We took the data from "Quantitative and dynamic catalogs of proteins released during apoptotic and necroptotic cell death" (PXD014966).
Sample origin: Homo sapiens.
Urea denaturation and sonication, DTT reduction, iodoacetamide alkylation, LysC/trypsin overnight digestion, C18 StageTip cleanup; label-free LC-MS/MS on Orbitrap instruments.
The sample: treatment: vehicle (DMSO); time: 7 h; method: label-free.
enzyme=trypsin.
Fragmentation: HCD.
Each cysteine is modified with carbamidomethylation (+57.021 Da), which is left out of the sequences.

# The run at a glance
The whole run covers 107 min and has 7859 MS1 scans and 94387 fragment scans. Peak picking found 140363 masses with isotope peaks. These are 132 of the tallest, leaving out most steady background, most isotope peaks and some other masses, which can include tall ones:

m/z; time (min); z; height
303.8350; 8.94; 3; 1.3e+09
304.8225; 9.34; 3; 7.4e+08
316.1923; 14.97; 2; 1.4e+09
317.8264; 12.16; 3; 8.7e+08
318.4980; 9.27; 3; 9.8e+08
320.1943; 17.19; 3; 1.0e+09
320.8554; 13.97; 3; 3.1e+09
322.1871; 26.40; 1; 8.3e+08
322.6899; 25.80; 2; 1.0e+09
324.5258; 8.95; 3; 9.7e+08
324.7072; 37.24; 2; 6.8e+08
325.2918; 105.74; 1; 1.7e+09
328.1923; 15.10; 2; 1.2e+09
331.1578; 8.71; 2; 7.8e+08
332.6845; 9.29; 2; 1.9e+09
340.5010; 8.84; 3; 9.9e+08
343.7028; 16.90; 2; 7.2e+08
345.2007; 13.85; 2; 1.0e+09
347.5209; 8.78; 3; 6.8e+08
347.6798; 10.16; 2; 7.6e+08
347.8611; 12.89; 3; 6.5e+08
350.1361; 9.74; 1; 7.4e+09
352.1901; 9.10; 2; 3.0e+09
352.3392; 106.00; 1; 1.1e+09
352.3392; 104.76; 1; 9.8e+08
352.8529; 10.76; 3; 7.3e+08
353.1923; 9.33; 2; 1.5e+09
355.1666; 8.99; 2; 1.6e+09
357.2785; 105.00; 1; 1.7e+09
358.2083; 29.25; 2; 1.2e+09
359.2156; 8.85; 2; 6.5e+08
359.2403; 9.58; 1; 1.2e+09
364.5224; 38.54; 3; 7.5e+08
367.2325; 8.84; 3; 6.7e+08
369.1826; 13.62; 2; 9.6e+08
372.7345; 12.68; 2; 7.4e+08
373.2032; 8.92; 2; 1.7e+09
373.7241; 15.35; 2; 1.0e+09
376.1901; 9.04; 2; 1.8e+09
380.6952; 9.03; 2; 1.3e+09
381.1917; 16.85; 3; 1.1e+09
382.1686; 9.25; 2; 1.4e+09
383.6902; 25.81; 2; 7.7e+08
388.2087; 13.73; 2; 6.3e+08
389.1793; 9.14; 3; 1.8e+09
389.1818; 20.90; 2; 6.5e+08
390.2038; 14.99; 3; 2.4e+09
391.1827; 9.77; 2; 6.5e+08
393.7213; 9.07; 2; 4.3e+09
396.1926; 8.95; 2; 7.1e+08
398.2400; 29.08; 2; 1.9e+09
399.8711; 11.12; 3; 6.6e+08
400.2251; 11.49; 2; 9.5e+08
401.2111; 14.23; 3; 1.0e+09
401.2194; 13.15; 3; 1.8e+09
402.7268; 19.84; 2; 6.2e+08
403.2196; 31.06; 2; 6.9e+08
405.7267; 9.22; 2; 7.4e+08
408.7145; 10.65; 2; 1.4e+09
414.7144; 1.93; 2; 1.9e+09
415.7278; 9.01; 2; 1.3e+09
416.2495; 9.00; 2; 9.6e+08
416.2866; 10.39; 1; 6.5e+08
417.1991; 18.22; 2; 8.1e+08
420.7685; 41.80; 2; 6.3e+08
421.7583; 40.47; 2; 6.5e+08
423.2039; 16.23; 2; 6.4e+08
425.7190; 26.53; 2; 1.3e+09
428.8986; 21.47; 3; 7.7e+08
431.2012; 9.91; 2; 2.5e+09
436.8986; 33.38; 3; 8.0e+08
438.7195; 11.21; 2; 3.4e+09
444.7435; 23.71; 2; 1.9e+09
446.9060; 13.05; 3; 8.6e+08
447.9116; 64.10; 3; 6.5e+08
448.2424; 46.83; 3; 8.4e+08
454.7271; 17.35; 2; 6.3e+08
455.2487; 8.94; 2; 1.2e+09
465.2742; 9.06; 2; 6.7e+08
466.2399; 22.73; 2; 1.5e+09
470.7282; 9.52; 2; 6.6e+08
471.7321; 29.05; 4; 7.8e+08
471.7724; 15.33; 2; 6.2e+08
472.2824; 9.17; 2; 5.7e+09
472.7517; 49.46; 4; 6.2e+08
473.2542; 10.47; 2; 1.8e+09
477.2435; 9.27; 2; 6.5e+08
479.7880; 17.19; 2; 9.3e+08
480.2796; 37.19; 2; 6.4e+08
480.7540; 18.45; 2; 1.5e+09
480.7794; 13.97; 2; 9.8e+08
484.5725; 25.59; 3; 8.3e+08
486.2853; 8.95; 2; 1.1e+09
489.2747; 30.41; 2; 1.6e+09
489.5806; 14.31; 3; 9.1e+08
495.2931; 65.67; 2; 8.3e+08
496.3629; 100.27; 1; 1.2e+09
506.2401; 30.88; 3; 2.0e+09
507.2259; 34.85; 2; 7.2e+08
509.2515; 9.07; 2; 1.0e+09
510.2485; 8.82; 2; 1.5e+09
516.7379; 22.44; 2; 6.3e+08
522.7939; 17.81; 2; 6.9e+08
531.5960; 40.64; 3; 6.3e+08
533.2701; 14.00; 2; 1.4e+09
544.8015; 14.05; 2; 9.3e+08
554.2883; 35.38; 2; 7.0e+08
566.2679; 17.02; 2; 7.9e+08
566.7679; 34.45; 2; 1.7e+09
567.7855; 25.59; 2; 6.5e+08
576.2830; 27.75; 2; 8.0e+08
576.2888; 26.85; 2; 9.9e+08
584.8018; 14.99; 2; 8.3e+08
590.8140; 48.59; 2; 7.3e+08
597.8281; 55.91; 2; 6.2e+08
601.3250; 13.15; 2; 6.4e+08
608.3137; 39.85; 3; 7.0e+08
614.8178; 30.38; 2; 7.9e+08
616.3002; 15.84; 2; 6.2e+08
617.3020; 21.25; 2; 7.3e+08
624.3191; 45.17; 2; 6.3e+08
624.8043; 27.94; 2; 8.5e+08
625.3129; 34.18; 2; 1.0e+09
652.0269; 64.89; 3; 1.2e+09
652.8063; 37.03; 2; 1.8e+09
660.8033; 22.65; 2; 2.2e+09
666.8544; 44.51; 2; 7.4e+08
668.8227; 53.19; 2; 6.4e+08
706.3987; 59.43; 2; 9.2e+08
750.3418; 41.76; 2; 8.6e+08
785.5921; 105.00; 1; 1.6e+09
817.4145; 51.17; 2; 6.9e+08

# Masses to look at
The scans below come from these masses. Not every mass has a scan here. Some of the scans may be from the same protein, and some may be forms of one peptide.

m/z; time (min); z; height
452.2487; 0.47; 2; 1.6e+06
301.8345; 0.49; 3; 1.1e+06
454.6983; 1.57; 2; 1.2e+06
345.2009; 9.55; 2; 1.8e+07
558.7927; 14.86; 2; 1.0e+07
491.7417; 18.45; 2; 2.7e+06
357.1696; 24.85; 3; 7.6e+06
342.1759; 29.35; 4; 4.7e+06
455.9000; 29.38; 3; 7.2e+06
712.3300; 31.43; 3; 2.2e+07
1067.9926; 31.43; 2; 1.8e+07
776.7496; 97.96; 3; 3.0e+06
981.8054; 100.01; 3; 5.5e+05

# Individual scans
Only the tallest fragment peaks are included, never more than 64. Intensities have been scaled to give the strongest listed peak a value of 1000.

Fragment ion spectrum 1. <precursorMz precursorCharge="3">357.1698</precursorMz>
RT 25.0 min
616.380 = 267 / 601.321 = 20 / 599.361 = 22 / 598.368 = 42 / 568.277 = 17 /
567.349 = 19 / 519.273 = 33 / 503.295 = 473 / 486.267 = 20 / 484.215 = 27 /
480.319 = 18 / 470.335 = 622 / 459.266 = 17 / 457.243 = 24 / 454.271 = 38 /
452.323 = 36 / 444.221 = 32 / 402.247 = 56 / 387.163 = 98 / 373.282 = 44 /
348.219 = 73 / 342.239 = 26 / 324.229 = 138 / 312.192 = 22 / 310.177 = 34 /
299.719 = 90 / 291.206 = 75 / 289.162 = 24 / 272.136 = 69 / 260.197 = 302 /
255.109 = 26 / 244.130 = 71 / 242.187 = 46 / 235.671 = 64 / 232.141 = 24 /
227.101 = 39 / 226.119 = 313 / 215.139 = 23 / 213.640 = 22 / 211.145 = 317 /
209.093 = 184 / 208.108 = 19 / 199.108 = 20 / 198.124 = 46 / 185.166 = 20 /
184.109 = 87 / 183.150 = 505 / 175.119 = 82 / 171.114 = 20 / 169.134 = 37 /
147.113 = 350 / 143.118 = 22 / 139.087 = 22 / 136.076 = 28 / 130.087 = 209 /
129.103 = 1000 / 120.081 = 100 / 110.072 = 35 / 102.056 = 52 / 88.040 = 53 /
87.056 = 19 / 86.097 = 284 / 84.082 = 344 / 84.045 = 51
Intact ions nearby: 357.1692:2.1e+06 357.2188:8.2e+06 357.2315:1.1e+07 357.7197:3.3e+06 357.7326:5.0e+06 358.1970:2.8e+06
Fragment ions: [(129.103, "y1-18"), (147.113, "y1"), (84.082, "imm K-17"), (130.087, "y1-17"), (120.081, "imm F"), (387.163, "b3"), (272.136, "b2"), (88.040, "a1"), (102.056, "imm E"), (84.045, "imm E-18"), (310.177, "y2"), (136.076, "imm Y"), (484.215, "b4"), (255.109, "b2-17"), (457.243, "y3"), (568.277, "y4-18")]
Sequence: DRDPEFYK (0.90)

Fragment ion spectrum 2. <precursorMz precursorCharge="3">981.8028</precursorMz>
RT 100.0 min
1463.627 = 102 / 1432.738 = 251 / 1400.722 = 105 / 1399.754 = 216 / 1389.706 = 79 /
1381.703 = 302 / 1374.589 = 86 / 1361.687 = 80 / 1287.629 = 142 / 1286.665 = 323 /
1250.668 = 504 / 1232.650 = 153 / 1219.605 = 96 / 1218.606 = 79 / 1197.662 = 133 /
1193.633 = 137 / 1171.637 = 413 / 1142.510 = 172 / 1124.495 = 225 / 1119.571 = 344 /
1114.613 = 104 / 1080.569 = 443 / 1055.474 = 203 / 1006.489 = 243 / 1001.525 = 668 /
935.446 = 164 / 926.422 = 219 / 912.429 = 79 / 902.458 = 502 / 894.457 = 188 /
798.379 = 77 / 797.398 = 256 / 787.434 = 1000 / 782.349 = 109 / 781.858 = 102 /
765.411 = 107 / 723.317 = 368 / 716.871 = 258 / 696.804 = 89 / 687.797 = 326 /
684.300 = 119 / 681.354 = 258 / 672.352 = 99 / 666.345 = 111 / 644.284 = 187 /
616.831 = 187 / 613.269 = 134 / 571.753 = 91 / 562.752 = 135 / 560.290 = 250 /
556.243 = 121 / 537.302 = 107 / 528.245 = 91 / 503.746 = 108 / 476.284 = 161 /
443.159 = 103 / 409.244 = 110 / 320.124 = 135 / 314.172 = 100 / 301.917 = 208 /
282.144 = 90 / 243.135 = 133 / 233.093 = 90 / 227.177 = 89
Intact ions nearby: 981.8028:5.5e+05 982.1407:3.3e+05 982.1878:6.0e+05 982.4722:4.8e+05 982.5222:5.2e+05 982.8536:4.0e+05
Fragment ions: [(1250.668, "y11"), (1080.569, "y9"), (1381.703, "y12"), (797.398, "b8"), (1124.495, "b11-18"), (926.422, "b9"), (1055.474, "b10"), (894.457, "y7"), (616.831, "y11-18(2+)"), (1142.510, "b11"), (1232.650, "y11-18"), (1193.633, "y10"), (613.269, "b6"), (684.300, "b7"), (666.345, "y5"), (409.244, "y3"), (537.302, "y4"), (765.411, "y6"), (1463.627, "b14"), (314.172, "internal-ALE"), (1374.589, "b13-18"), (1389.706, "y26-18(2+)")]
Sequence: M(ox)PDGPVALEESYSAVMGIVSEVEQYVK (0.98)
Probably mixed in: KFESQDTVALLEAILDGIVDPVDSTLR, charge 3, m/z 982.19; its peaks: y4 476.284, y7 787.434, y8 902.458, b8 935.446, y9 1001.525, b9 1006.489, y10 1114.613, b10 1119.571, y11 1171.637, y12 1286.665, b12 1361.687, b13 1432.738

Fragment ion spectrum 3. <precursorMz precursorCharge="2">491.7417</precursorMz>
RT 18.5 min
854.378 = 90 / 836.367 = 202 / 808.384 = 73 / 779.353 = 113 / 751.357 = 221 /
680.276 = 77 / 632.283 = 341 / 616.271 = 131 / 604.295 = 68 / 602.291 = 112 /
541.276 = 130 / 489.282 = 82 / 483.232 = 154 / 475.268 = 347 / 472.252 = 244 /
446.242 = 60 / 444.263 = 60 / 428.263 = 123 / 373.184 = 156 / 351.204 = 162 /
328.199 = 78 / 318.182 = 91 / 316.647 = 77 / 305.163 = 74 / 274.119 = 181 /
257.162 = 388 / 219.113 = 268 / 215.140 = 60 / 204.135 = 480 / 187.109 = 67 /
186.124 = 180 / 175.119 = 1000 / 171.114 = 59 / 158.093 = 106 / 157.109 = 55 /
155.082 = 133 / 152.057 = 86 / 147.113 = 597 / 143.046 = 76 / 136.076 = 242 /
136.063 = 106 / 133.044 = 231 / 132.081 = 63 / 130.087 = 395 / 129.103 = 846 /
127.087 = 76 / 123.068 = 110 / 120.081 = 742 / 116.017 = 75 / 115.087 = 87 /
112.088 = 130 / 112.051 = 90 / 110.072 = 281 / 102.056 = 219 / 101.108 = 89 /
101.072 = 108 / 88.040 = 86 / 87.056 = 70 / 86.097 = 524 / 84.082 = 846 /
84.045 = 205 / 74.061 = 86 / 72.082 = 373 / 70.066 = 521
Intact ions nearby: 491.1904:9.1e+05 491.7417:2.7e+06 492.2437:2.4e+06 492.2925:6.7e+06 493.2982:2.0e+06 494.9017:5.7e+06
Fragment ions: [(84.082, "imm K-17"), (129.103, "y1-18"), (120.081, "imm F"), (147.113, "y1"), (204.135, "y2"), (130.087, "y1-17"), (72.082, "imm V"), (632.283, "b5"), (472.252, "b4"), (133.044, "imm C(cam)"), (751.357, "a6"), (102.056, "imm E"), (84.045, "imm E-18"), (836.367, "b7"), (186.124, "y2-18"), (351.204, "y3"), (373.184, "b3"), (483.232, "prec-17(2+)"), (112.088, "imm R-17"), (779.353, "b6"), (101.108, "imm K"), (316.647, "b5(2+)"), (808.384, "a7"), (187.109, "y2-17")]
Sequence: RSEVCFGK (0.98)

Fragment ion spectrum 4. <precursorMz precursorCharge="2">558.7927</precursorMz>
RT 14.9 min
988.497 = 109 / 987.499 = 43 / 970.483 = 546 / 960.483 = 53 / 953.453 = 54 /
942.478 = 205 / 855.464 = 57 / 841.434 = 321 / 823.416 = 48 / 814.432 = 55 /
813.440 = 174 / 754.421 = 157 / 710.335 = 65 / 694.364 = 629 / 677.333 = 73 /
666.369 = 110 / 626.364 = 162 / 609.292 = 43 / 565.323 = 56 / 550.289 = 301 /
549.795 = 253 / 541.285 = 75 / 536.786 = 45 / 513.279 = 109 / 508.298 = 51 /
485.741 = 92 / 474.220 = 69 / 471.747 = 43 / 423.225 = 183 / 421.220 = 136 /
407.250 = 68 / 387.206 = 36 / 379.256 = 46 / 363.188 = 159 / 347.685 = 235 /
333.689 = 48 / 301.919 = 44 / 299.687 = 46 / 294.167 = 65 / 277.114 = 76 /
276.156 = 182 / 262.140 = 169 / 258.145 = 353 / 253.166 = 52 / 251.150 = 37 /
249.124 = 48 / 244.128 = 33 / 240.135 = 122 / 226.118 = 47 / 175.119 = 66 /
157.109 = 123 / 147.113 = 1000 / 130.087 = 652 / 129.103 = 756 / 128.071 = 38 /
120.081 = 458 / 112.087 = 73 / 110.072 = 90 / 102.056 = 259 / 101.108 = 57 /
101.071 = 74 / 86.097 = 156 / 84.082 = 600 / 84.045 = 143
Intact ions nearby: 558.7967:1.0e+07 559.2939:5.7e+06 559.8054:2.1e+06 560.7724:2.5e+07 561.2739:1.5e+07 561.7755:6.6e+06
Fragment ions: [(147.113, "y1"), (129.103, "y1-18"), (130.087, "y1-17"), (694.364, "b6"), (84.082, "imm K-17"), (970.483, "b8"), (120.081, "imm F"), (258.145, "y2-18"), (841.434, "b7"), (550.289, "prec-17(2+)"), (102.056, "imm E"), (549.795, "prec-18(2+)"), (347.685, "b6(2+)"), (942.478, "y8-18"), (423.225, "y3"), (276.156, "y2"), (813.440, "a7"), (86.097, "imm L/I"), (84.045, "imm E-18"), (421.220, "b7(2+)"), (666.369, "a6"), (485.741, "b8(2+)"), (110.072, "imm H"), (112.087, "imm R-17"), (677.333, "b6-17"), (407.250, "b3"), (294.167, "b2"), (710.335, "y6"), (101.108, "imm K"), (565.323, "b5"), (953.453, "b8-17"), (960.483, "y8"), (508.298, "b4"), (823.416, "y7"), (379.256, "a3"), (609.292, "y5"), (251.150, "internal-HL")]
Sequence: RHLTGEFEK (0.99)

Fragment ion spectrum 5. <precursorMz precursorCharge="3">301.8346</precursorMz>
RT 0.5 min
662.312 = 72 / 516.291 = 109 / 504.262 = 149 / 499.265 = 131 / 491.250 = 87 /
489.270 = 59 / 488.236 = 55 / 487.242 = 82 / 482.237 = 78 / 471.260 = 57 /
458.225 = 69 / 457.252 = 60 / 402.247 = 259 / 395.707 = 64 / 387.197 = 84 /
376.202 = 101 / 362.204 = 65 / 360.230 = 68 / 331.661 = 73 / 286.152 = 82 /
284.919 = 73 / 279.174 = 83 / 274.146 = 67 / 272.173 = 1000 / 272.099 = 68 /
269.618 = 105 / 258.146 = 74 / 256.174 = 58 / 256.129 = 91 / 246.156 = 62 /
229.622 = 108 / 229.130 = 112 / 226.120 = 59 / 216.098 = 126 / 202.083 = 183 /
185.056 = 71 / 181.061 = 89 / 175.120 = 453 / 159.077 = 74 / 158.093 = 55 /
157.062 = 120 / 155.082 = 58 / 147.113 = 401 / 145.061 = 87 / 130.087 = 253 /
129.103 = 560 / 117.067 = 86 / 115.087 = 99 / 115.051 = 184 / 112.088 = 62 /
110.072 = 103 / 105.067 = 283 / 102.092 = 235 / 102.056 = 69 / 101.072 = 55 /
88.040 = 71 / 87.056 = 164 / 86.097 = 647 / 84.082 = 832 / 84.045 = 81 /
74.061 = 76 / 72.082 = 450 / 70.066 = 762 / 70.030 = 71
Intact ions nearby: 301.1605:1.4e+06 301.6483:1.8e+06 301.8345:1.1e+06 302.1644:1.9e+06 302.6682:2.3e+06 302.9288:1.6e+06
Fragment ions: [(84.082, "imm K-17"), (86.097, "imm L/I"), (129.103, "y1-18"), (147.113, "y1"), (130.087, "y1-17"), (387.197, "y6-17(2+)"), (84.045, "imm E-18"), (74.061, "y1(2+)"), (258.146, "y2-18"), (331.661, "y5(2+)"), (662.312, "y5"), (88.040, "imm D"), (102.056, "imm E"), (274.146, "y4(2+)"), (395.707, "y6(2+)"), (112.088, "imm R-17")]
Sequence: LKDDREK (0.95)

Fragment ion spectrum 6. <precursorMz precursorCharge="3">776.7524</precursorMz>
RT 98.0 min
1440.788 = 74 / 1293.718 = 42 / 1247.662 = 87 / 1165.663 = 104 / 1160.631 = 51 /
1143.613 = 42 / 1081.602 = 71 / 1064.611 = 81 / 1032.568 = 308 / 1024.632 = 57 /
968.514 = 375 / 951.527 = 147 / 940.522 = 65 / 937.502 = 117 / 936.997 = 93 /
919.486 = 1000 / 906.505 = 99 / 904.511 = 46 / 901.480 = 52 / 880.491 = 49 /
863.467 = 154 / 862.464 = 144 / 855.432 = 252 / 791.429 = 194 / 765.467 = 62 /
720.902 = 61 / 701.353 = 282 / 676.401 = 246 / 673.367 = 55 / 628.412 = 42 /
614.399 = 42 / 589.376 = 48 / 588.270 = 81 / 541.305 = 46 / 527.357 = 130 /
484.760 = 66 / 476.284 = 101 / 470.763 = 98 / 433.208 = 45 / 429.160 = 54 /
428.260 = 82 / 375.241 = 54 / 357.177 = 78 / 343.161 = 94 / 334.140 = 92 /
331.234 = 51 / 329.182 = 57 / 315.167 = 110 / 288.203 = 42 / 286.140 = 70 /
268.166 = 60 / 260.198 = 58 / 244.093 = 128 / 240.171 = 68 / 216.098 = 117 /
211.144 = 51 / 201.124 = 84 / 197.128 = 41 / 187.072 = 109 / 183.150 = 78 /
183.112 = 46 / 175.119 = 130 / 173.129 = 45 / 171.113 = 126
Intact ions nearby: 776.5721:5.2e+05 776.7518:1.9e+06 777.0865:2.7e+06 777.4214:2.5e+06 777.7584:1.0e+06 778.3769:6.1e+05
Fragment ions: [(863.467, "y16(2+)"), (951.527, "y9"), (527.357, "y5"), (244.093, "internal-GEG"), (171.113, "b2"), (937.502, "y17(2+) isotope"), (1165.663, "y11"), (343.161, "internal-GEGV"), (936.997, "y17(2+)"), (334.140, "internal-FGE"), (1064.611, "y10"), (357.177, "b4"), (1440.788, "y13"), (286.140, "internal-EGV"), (765.467, "y7"), (720.902, "y13(2+)"), (268.166, "internal-PVA"), (260.198, "y2"), (329.182, "a4"), (331.234, "y3"), (880.491, "y8"), (433.208, "internal-EGVF"), (1293.718, "y12")]
Sequence: IGEGVFGEVFQTIADHTPVAIK (0.90)
Probably mixed in: PITEM(ox)LPGILSQLGADSLTSLR, charge 3, m/z 776.75; its peaks: y1 175.119, b2 211.144, y2 288.203, y4 476.284, b5 588.270, y6 676.401, b6 701.353, y7 791.429, b8 855.432, y8 862.464, y9 919.486, b9 968.514, y10 1032.568, b10 1081.602, y11 1160.631, y12 1247.662

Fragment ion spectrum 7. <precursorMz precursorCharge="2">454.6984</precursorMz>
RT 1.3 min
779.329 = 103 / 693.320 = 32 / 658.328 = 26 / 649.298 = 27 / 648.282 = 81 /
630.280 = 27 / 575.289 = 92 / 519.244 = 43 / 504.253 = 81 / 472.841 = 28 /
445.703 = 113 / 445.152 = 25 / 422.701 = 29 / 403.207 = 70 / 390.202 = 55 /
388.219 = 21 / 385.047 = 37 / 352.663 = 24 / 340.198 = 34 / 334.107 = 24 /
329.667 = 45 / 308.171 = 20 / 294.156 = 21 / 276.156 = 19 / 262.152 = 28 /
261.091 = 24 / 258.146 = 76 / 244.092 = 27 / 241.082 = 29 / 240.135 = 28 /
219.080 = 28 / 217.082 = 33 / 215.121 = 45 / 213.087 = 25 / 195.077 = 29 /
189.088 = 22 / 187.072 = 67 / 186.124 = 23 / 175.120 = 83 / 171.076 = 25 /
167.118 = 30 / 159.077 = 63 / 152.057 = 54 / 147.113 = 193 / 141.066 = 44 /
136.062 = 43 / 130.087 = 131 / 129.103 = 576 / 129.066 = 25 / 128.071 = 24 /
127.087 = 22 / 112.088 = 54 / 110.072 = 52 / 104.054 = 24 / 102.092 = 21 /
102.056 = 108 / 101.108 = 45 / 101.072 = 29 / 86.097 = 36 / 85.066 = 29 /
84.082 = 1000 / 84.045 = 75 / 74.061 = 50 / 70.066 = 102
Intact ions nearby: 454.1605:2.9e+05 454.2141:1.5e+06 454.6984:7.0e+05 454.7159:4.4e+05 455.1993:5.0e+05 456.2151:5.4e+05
Fragment ions: [(102.056, "imm E"), (575.289, "y6"), (175.120, "y1"), (504.253, "y5"), (84.045, "imm E-18"), (403.207, "y4"), (187.072, "b2"), (159.077, "a2"), (112.088, "imm R-17"), (74.061, "imm T"), (422.701, "prec-64(2+)"), (658.328, "y7-64"), (334.107, "b3"), (104.054, "imm M"), (352.663, "y7-18(2+)")]
Sequence: GEM(ox)ATGNGR (0.90)
Probably mixed in: KMEENEK, charge 2, m/z 454.22; its peaks: y1 147.113, y2 276.156, y3 390.202, y4 519.244, y5 648.282, y6 779.329

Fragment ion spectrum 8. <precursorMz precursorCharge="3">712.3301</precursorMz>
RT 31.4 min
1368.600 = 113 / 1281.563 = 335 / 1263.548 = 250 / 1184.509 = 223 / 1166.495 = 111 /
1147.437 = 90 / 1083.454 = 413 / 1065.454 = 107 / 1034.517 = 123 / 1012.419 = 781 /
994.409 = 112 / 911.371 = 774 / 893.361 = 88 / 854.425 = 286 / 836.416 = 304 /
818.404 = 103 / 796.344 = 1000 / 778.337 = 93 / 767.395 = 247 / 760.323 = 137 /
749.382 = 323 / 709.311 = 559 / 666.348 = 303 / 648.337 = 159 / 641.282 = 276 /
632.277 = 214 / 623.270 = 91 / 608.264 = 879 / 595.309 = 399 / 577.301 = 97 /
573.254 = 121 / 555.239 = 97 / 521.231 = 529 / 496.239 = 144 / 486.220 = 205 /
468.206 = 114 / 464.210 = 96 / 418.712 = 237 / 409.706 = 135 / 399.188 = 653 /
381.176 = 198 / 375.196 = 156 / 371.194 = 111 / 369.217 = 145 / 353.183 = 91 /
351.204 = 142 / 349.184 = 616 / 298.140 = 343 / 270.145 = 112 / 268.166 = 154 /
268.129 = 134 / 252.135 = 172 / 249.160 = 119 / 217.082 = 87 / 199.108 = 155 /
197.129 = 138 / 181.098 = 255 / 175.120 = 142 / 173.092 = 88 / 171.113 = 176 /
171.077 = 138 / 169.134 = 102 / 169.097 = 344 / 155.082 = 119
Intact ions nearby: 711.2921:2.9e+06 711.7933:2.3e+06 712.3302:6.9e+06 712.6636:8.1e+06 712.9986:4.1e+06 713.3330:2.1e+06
Fragment ions: [(796.344, "y8"), (608.264, "y6"), (1012.419, "y10"), (911.371, "y9"), (399.188, "b4"), (349.184, "y3"), (709.311, "y7"), (521.231, "y5"), (1083.454, "y11"), (595.309, "b6"), (169.097, "b2"), (298.140, "b3"), (1281.563, "y13"), (749.382, "b8-18"), (836.416, "b9-18"), (666.348, "b7"), (854.425, "b9"), (641.282, "y13(2+)"), (181.098, "internal-TP-18"), (1263.548, "y13-18"), (767.395, "b8"), (1184.509, "y12"), (632.277, "y13-18(2+)"), (486.220, "internal-PTATD"), (381.176, "b4-18"), (171.113, "internal-VA"), (648.337, "b7-18"), (199.108, "internal-TP"), (268.166, "internal-PVA"), (496.239, "b5"), (175.120, "y1"), (197.129, "internal-PV"), (1034.517, "b11-18"), (573.254, "internal-PTATDS"), (155.082, "internal-AT-18"), (1368.600, "y14"), (270.145, "a3"), (994.409, "y10-18"), (1166.495, "y12-18"), (371.194, "a4"), (1065.454, "y11-18"), (169.134, "internal-PV-28"), (577.301, "b6-18"), (464.210, "y4"), (778.337, "y8-18"), (893.361, "y9-18"), (173.092, "internal-AT"), (217.082, "internal-TD")]
Sequence: PAETPVATSPTATDSTSGDSSR (0.99)

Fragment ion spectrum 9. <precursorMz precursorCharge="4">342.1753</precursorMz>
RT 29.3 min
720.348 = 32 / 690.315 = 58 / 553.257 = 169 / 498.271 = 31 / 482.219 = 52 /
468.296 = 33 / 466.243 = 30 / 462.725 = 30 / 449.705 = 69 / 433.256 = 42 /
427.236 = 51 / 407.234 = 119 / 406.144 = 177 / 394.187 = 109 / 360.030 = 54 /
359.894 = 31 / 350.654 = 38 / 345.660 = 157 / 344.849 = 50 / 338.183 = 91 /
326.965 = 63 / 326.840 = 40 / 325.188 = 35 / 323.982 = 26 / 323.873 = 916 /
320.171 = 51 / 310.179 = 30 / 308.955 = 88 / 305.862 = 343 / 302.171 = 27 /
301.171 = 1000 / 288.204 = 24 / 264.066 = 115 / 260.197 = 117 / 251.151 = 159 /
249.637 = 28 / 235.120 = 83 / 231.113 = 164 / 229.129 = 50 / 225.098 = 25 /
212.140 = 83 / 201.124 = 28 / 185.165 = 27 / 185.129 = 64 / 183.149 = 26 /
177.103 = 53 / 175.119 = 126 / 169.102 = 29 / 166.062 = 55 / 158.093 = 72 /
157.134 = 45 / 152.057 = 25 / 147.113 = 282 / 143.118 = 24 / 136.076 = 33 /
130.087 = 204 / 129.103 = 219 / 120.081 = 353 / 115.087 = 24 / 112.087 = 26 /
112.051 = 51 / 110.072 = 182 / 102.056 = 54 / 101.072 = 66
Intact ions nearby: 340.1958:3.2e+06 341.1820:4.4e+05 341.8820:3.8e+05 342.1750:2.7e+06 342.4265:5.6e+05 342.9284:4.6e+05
Fragment ions: [(120.081, "imm F"), (110.072, "imm H"), (553.257, "y4"), (251.151, "b2"), (345.660, "y5(2+)"), (175.119, "y1"), (394.187, "y6(2+)"), (338.183, "b3"), (158.093, "y1-17"), (449.705, "y7-17(2+)"), (101.072, "imm Q"), (690.315, "y5"), (482.219, "y3"), (320.171, "b3-18"), (433.256, "b4-18"), (466.243, "internal-HSLQ"), (112.087, "imm R-17")]
Sequence: LHSLQPHACFR (0.99)

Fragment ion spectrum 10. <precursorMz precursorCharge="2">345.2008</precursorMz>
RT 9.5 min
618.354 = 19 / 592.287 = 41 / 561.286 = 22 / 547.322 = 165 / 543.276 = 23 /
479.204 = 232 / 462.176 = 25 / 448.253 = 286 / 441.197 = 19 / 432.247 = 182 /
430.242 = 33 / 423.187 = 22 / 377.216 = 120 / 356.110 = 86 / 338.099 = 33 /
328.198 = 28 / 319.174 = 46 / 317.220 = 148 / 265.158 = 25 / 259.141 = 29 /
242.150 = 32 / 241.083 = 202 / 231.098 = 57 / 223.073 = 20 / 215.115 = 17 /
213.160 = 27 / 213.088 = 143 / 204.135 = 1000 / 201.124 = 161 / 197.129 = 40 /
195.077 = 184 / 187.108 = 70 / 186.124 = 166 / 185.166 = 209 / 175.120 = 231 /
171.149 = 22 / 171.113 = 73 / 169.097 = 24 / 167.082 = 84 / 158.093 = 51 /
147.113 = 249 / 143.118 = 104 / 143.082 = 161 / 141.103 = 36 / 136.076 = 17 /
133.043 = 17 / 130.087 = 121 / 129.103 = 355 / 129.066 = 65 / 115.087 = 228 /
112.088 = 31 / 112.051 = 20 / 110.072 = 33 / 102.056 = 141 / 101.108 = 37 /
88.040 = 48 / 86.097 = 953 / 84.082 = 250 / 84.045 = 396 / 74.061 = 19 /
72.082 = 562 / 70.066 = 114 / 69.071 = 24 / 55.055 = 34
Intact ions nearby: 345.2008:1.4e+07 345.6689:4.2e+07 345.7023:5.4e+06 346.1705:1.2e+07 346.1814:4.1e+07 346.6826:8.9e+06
Fragment ions: [(72.082, "imm V"), (448.253, "y4"), (175.120, "y1"), (115.087, "a2"), (547.322, "y5"), (143.082, "b2"), (377.216, "y3"), (158.093, "y1-17"), (430.242, "y4-18"), (242.150, "b3"), (112.088, "imm R-17"), (259.141, "y2-17"), (265.158, "y5-18(2+)"), (74.061, "imm T"), (618.354, "y6")]
Sequence: AAVATTR (0.98)

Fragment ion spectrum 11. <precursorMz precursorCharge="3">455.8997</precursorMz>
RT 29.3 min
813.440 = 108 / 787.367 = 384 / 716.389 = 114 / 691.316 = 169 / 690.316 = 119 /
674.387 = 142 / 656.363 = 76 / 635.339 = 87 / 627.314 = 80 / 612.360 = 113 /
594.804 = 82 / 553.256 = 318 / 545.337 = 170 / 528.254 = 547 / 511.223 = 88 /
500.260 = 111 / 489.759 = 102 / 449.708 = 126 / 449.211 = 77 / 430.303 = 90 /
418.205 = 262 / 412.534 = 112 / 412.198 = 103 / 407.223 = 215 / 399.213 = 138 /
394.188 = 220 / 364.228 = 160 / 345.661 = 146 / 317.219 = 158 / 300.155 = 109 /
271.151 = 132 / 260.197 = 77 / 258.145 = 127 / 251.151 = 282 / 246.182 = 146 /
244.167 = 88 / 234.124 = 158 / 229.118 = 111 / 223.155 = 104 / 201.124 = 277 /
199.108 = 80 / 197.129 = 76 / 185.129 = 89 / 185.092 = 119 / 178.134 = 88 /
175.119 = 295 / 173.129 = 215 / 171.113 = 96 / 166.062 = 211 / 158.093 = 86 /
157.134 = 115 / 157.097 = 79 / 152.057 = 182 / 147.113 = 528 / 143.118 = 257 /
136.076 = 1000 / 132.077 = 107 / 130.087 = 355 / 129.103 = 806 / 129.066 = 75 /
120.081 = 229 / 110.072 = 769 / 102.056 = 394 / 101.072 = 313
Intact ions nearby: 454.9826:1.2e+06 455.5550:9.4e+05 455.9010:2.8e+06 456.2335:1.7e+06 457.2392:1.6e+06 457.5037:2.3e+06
Same neutral mass as scan 9, in a different charge state and at about the same time. Shared peaks include that scan's b2, y1, y4, y5, y5(2+) and y6(2+).
Fragment ions: [(110.072, "imm H"), (787.367, "y6"), (553.256, "y4"), (101.072, "imm Q"), (175.119, "y1"), (251.151, "b2"), (418.205, "y10(3+)"), (120.081, "imm F"), (394.188, "y6(2+)"), (407.223, "b7(2+)"), (345.661, "y5(2+)"), (449.708, "y7-17(2+)"), (690.316, "y5"), (813.440, "b7"), (223.155, "a2"), (158.093, "y1-17")]
Sequence: LHSLQPHACFR (0.90)
Probably mixed in: NRQEYEDIAVK, charge 3, m/z 455.57; its peaks: y1 147.113, y2 246.182, b2 271.151, y3 317.219, b3 399.213, y4 430.303, b4 528.254, b5 691.316

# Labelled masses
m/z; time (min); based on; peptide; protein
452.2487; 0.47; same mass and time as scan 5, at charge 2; LKDDREK; DYNC1H1
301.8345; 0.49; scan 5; LKDDREK; DYNC1H1
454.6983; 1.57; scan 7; GEM(ox)ATGNGR; VBP1
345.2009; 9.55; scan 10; AAVATTR; NOC2L
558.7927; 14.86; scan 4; RHLTGEFEK; RAN
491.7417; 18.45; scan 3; RSEVCFGK; GNL3
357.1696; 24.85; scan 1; DRDPEFYK; NOC2L
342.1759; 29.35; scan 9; LHSLQPHACFR; DYNC1H1
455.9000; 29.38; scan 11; LHSLQPHACFR; DYNC1H1
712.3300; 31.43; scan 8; PAETPVATSPTATDSTSGDSSR; RAD23B
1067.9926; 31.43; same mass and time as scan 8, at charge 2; PAETPVATSPTATDSTSGDSSR; RAD23B
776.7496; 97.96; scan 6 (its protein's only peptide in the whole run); IGEGVFGEVFQTIADHTPVAIK; HASPIN (rests on one peptide)
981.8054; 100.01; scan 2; M(ox)PDGPVALEESYSAVMGIVSEVEQYVK; DYNC1H1

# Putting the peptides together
- Scans 1 and 10: 2 peptides of Nucleolar complex protein 2 homolog (NOC2L, Q9Y3T9). These scans cover residues 78-85 and 179-185 of its 749 residues.
- Scans 2, 5, 9 and 11: 3 peptides of Cytoplasmic dynein 1 heavy chain 1 (DYNC1H1, Q14204). These scans cover residues 1026-1052, 1290-1296 and 4113-4123 of its 4646 residues.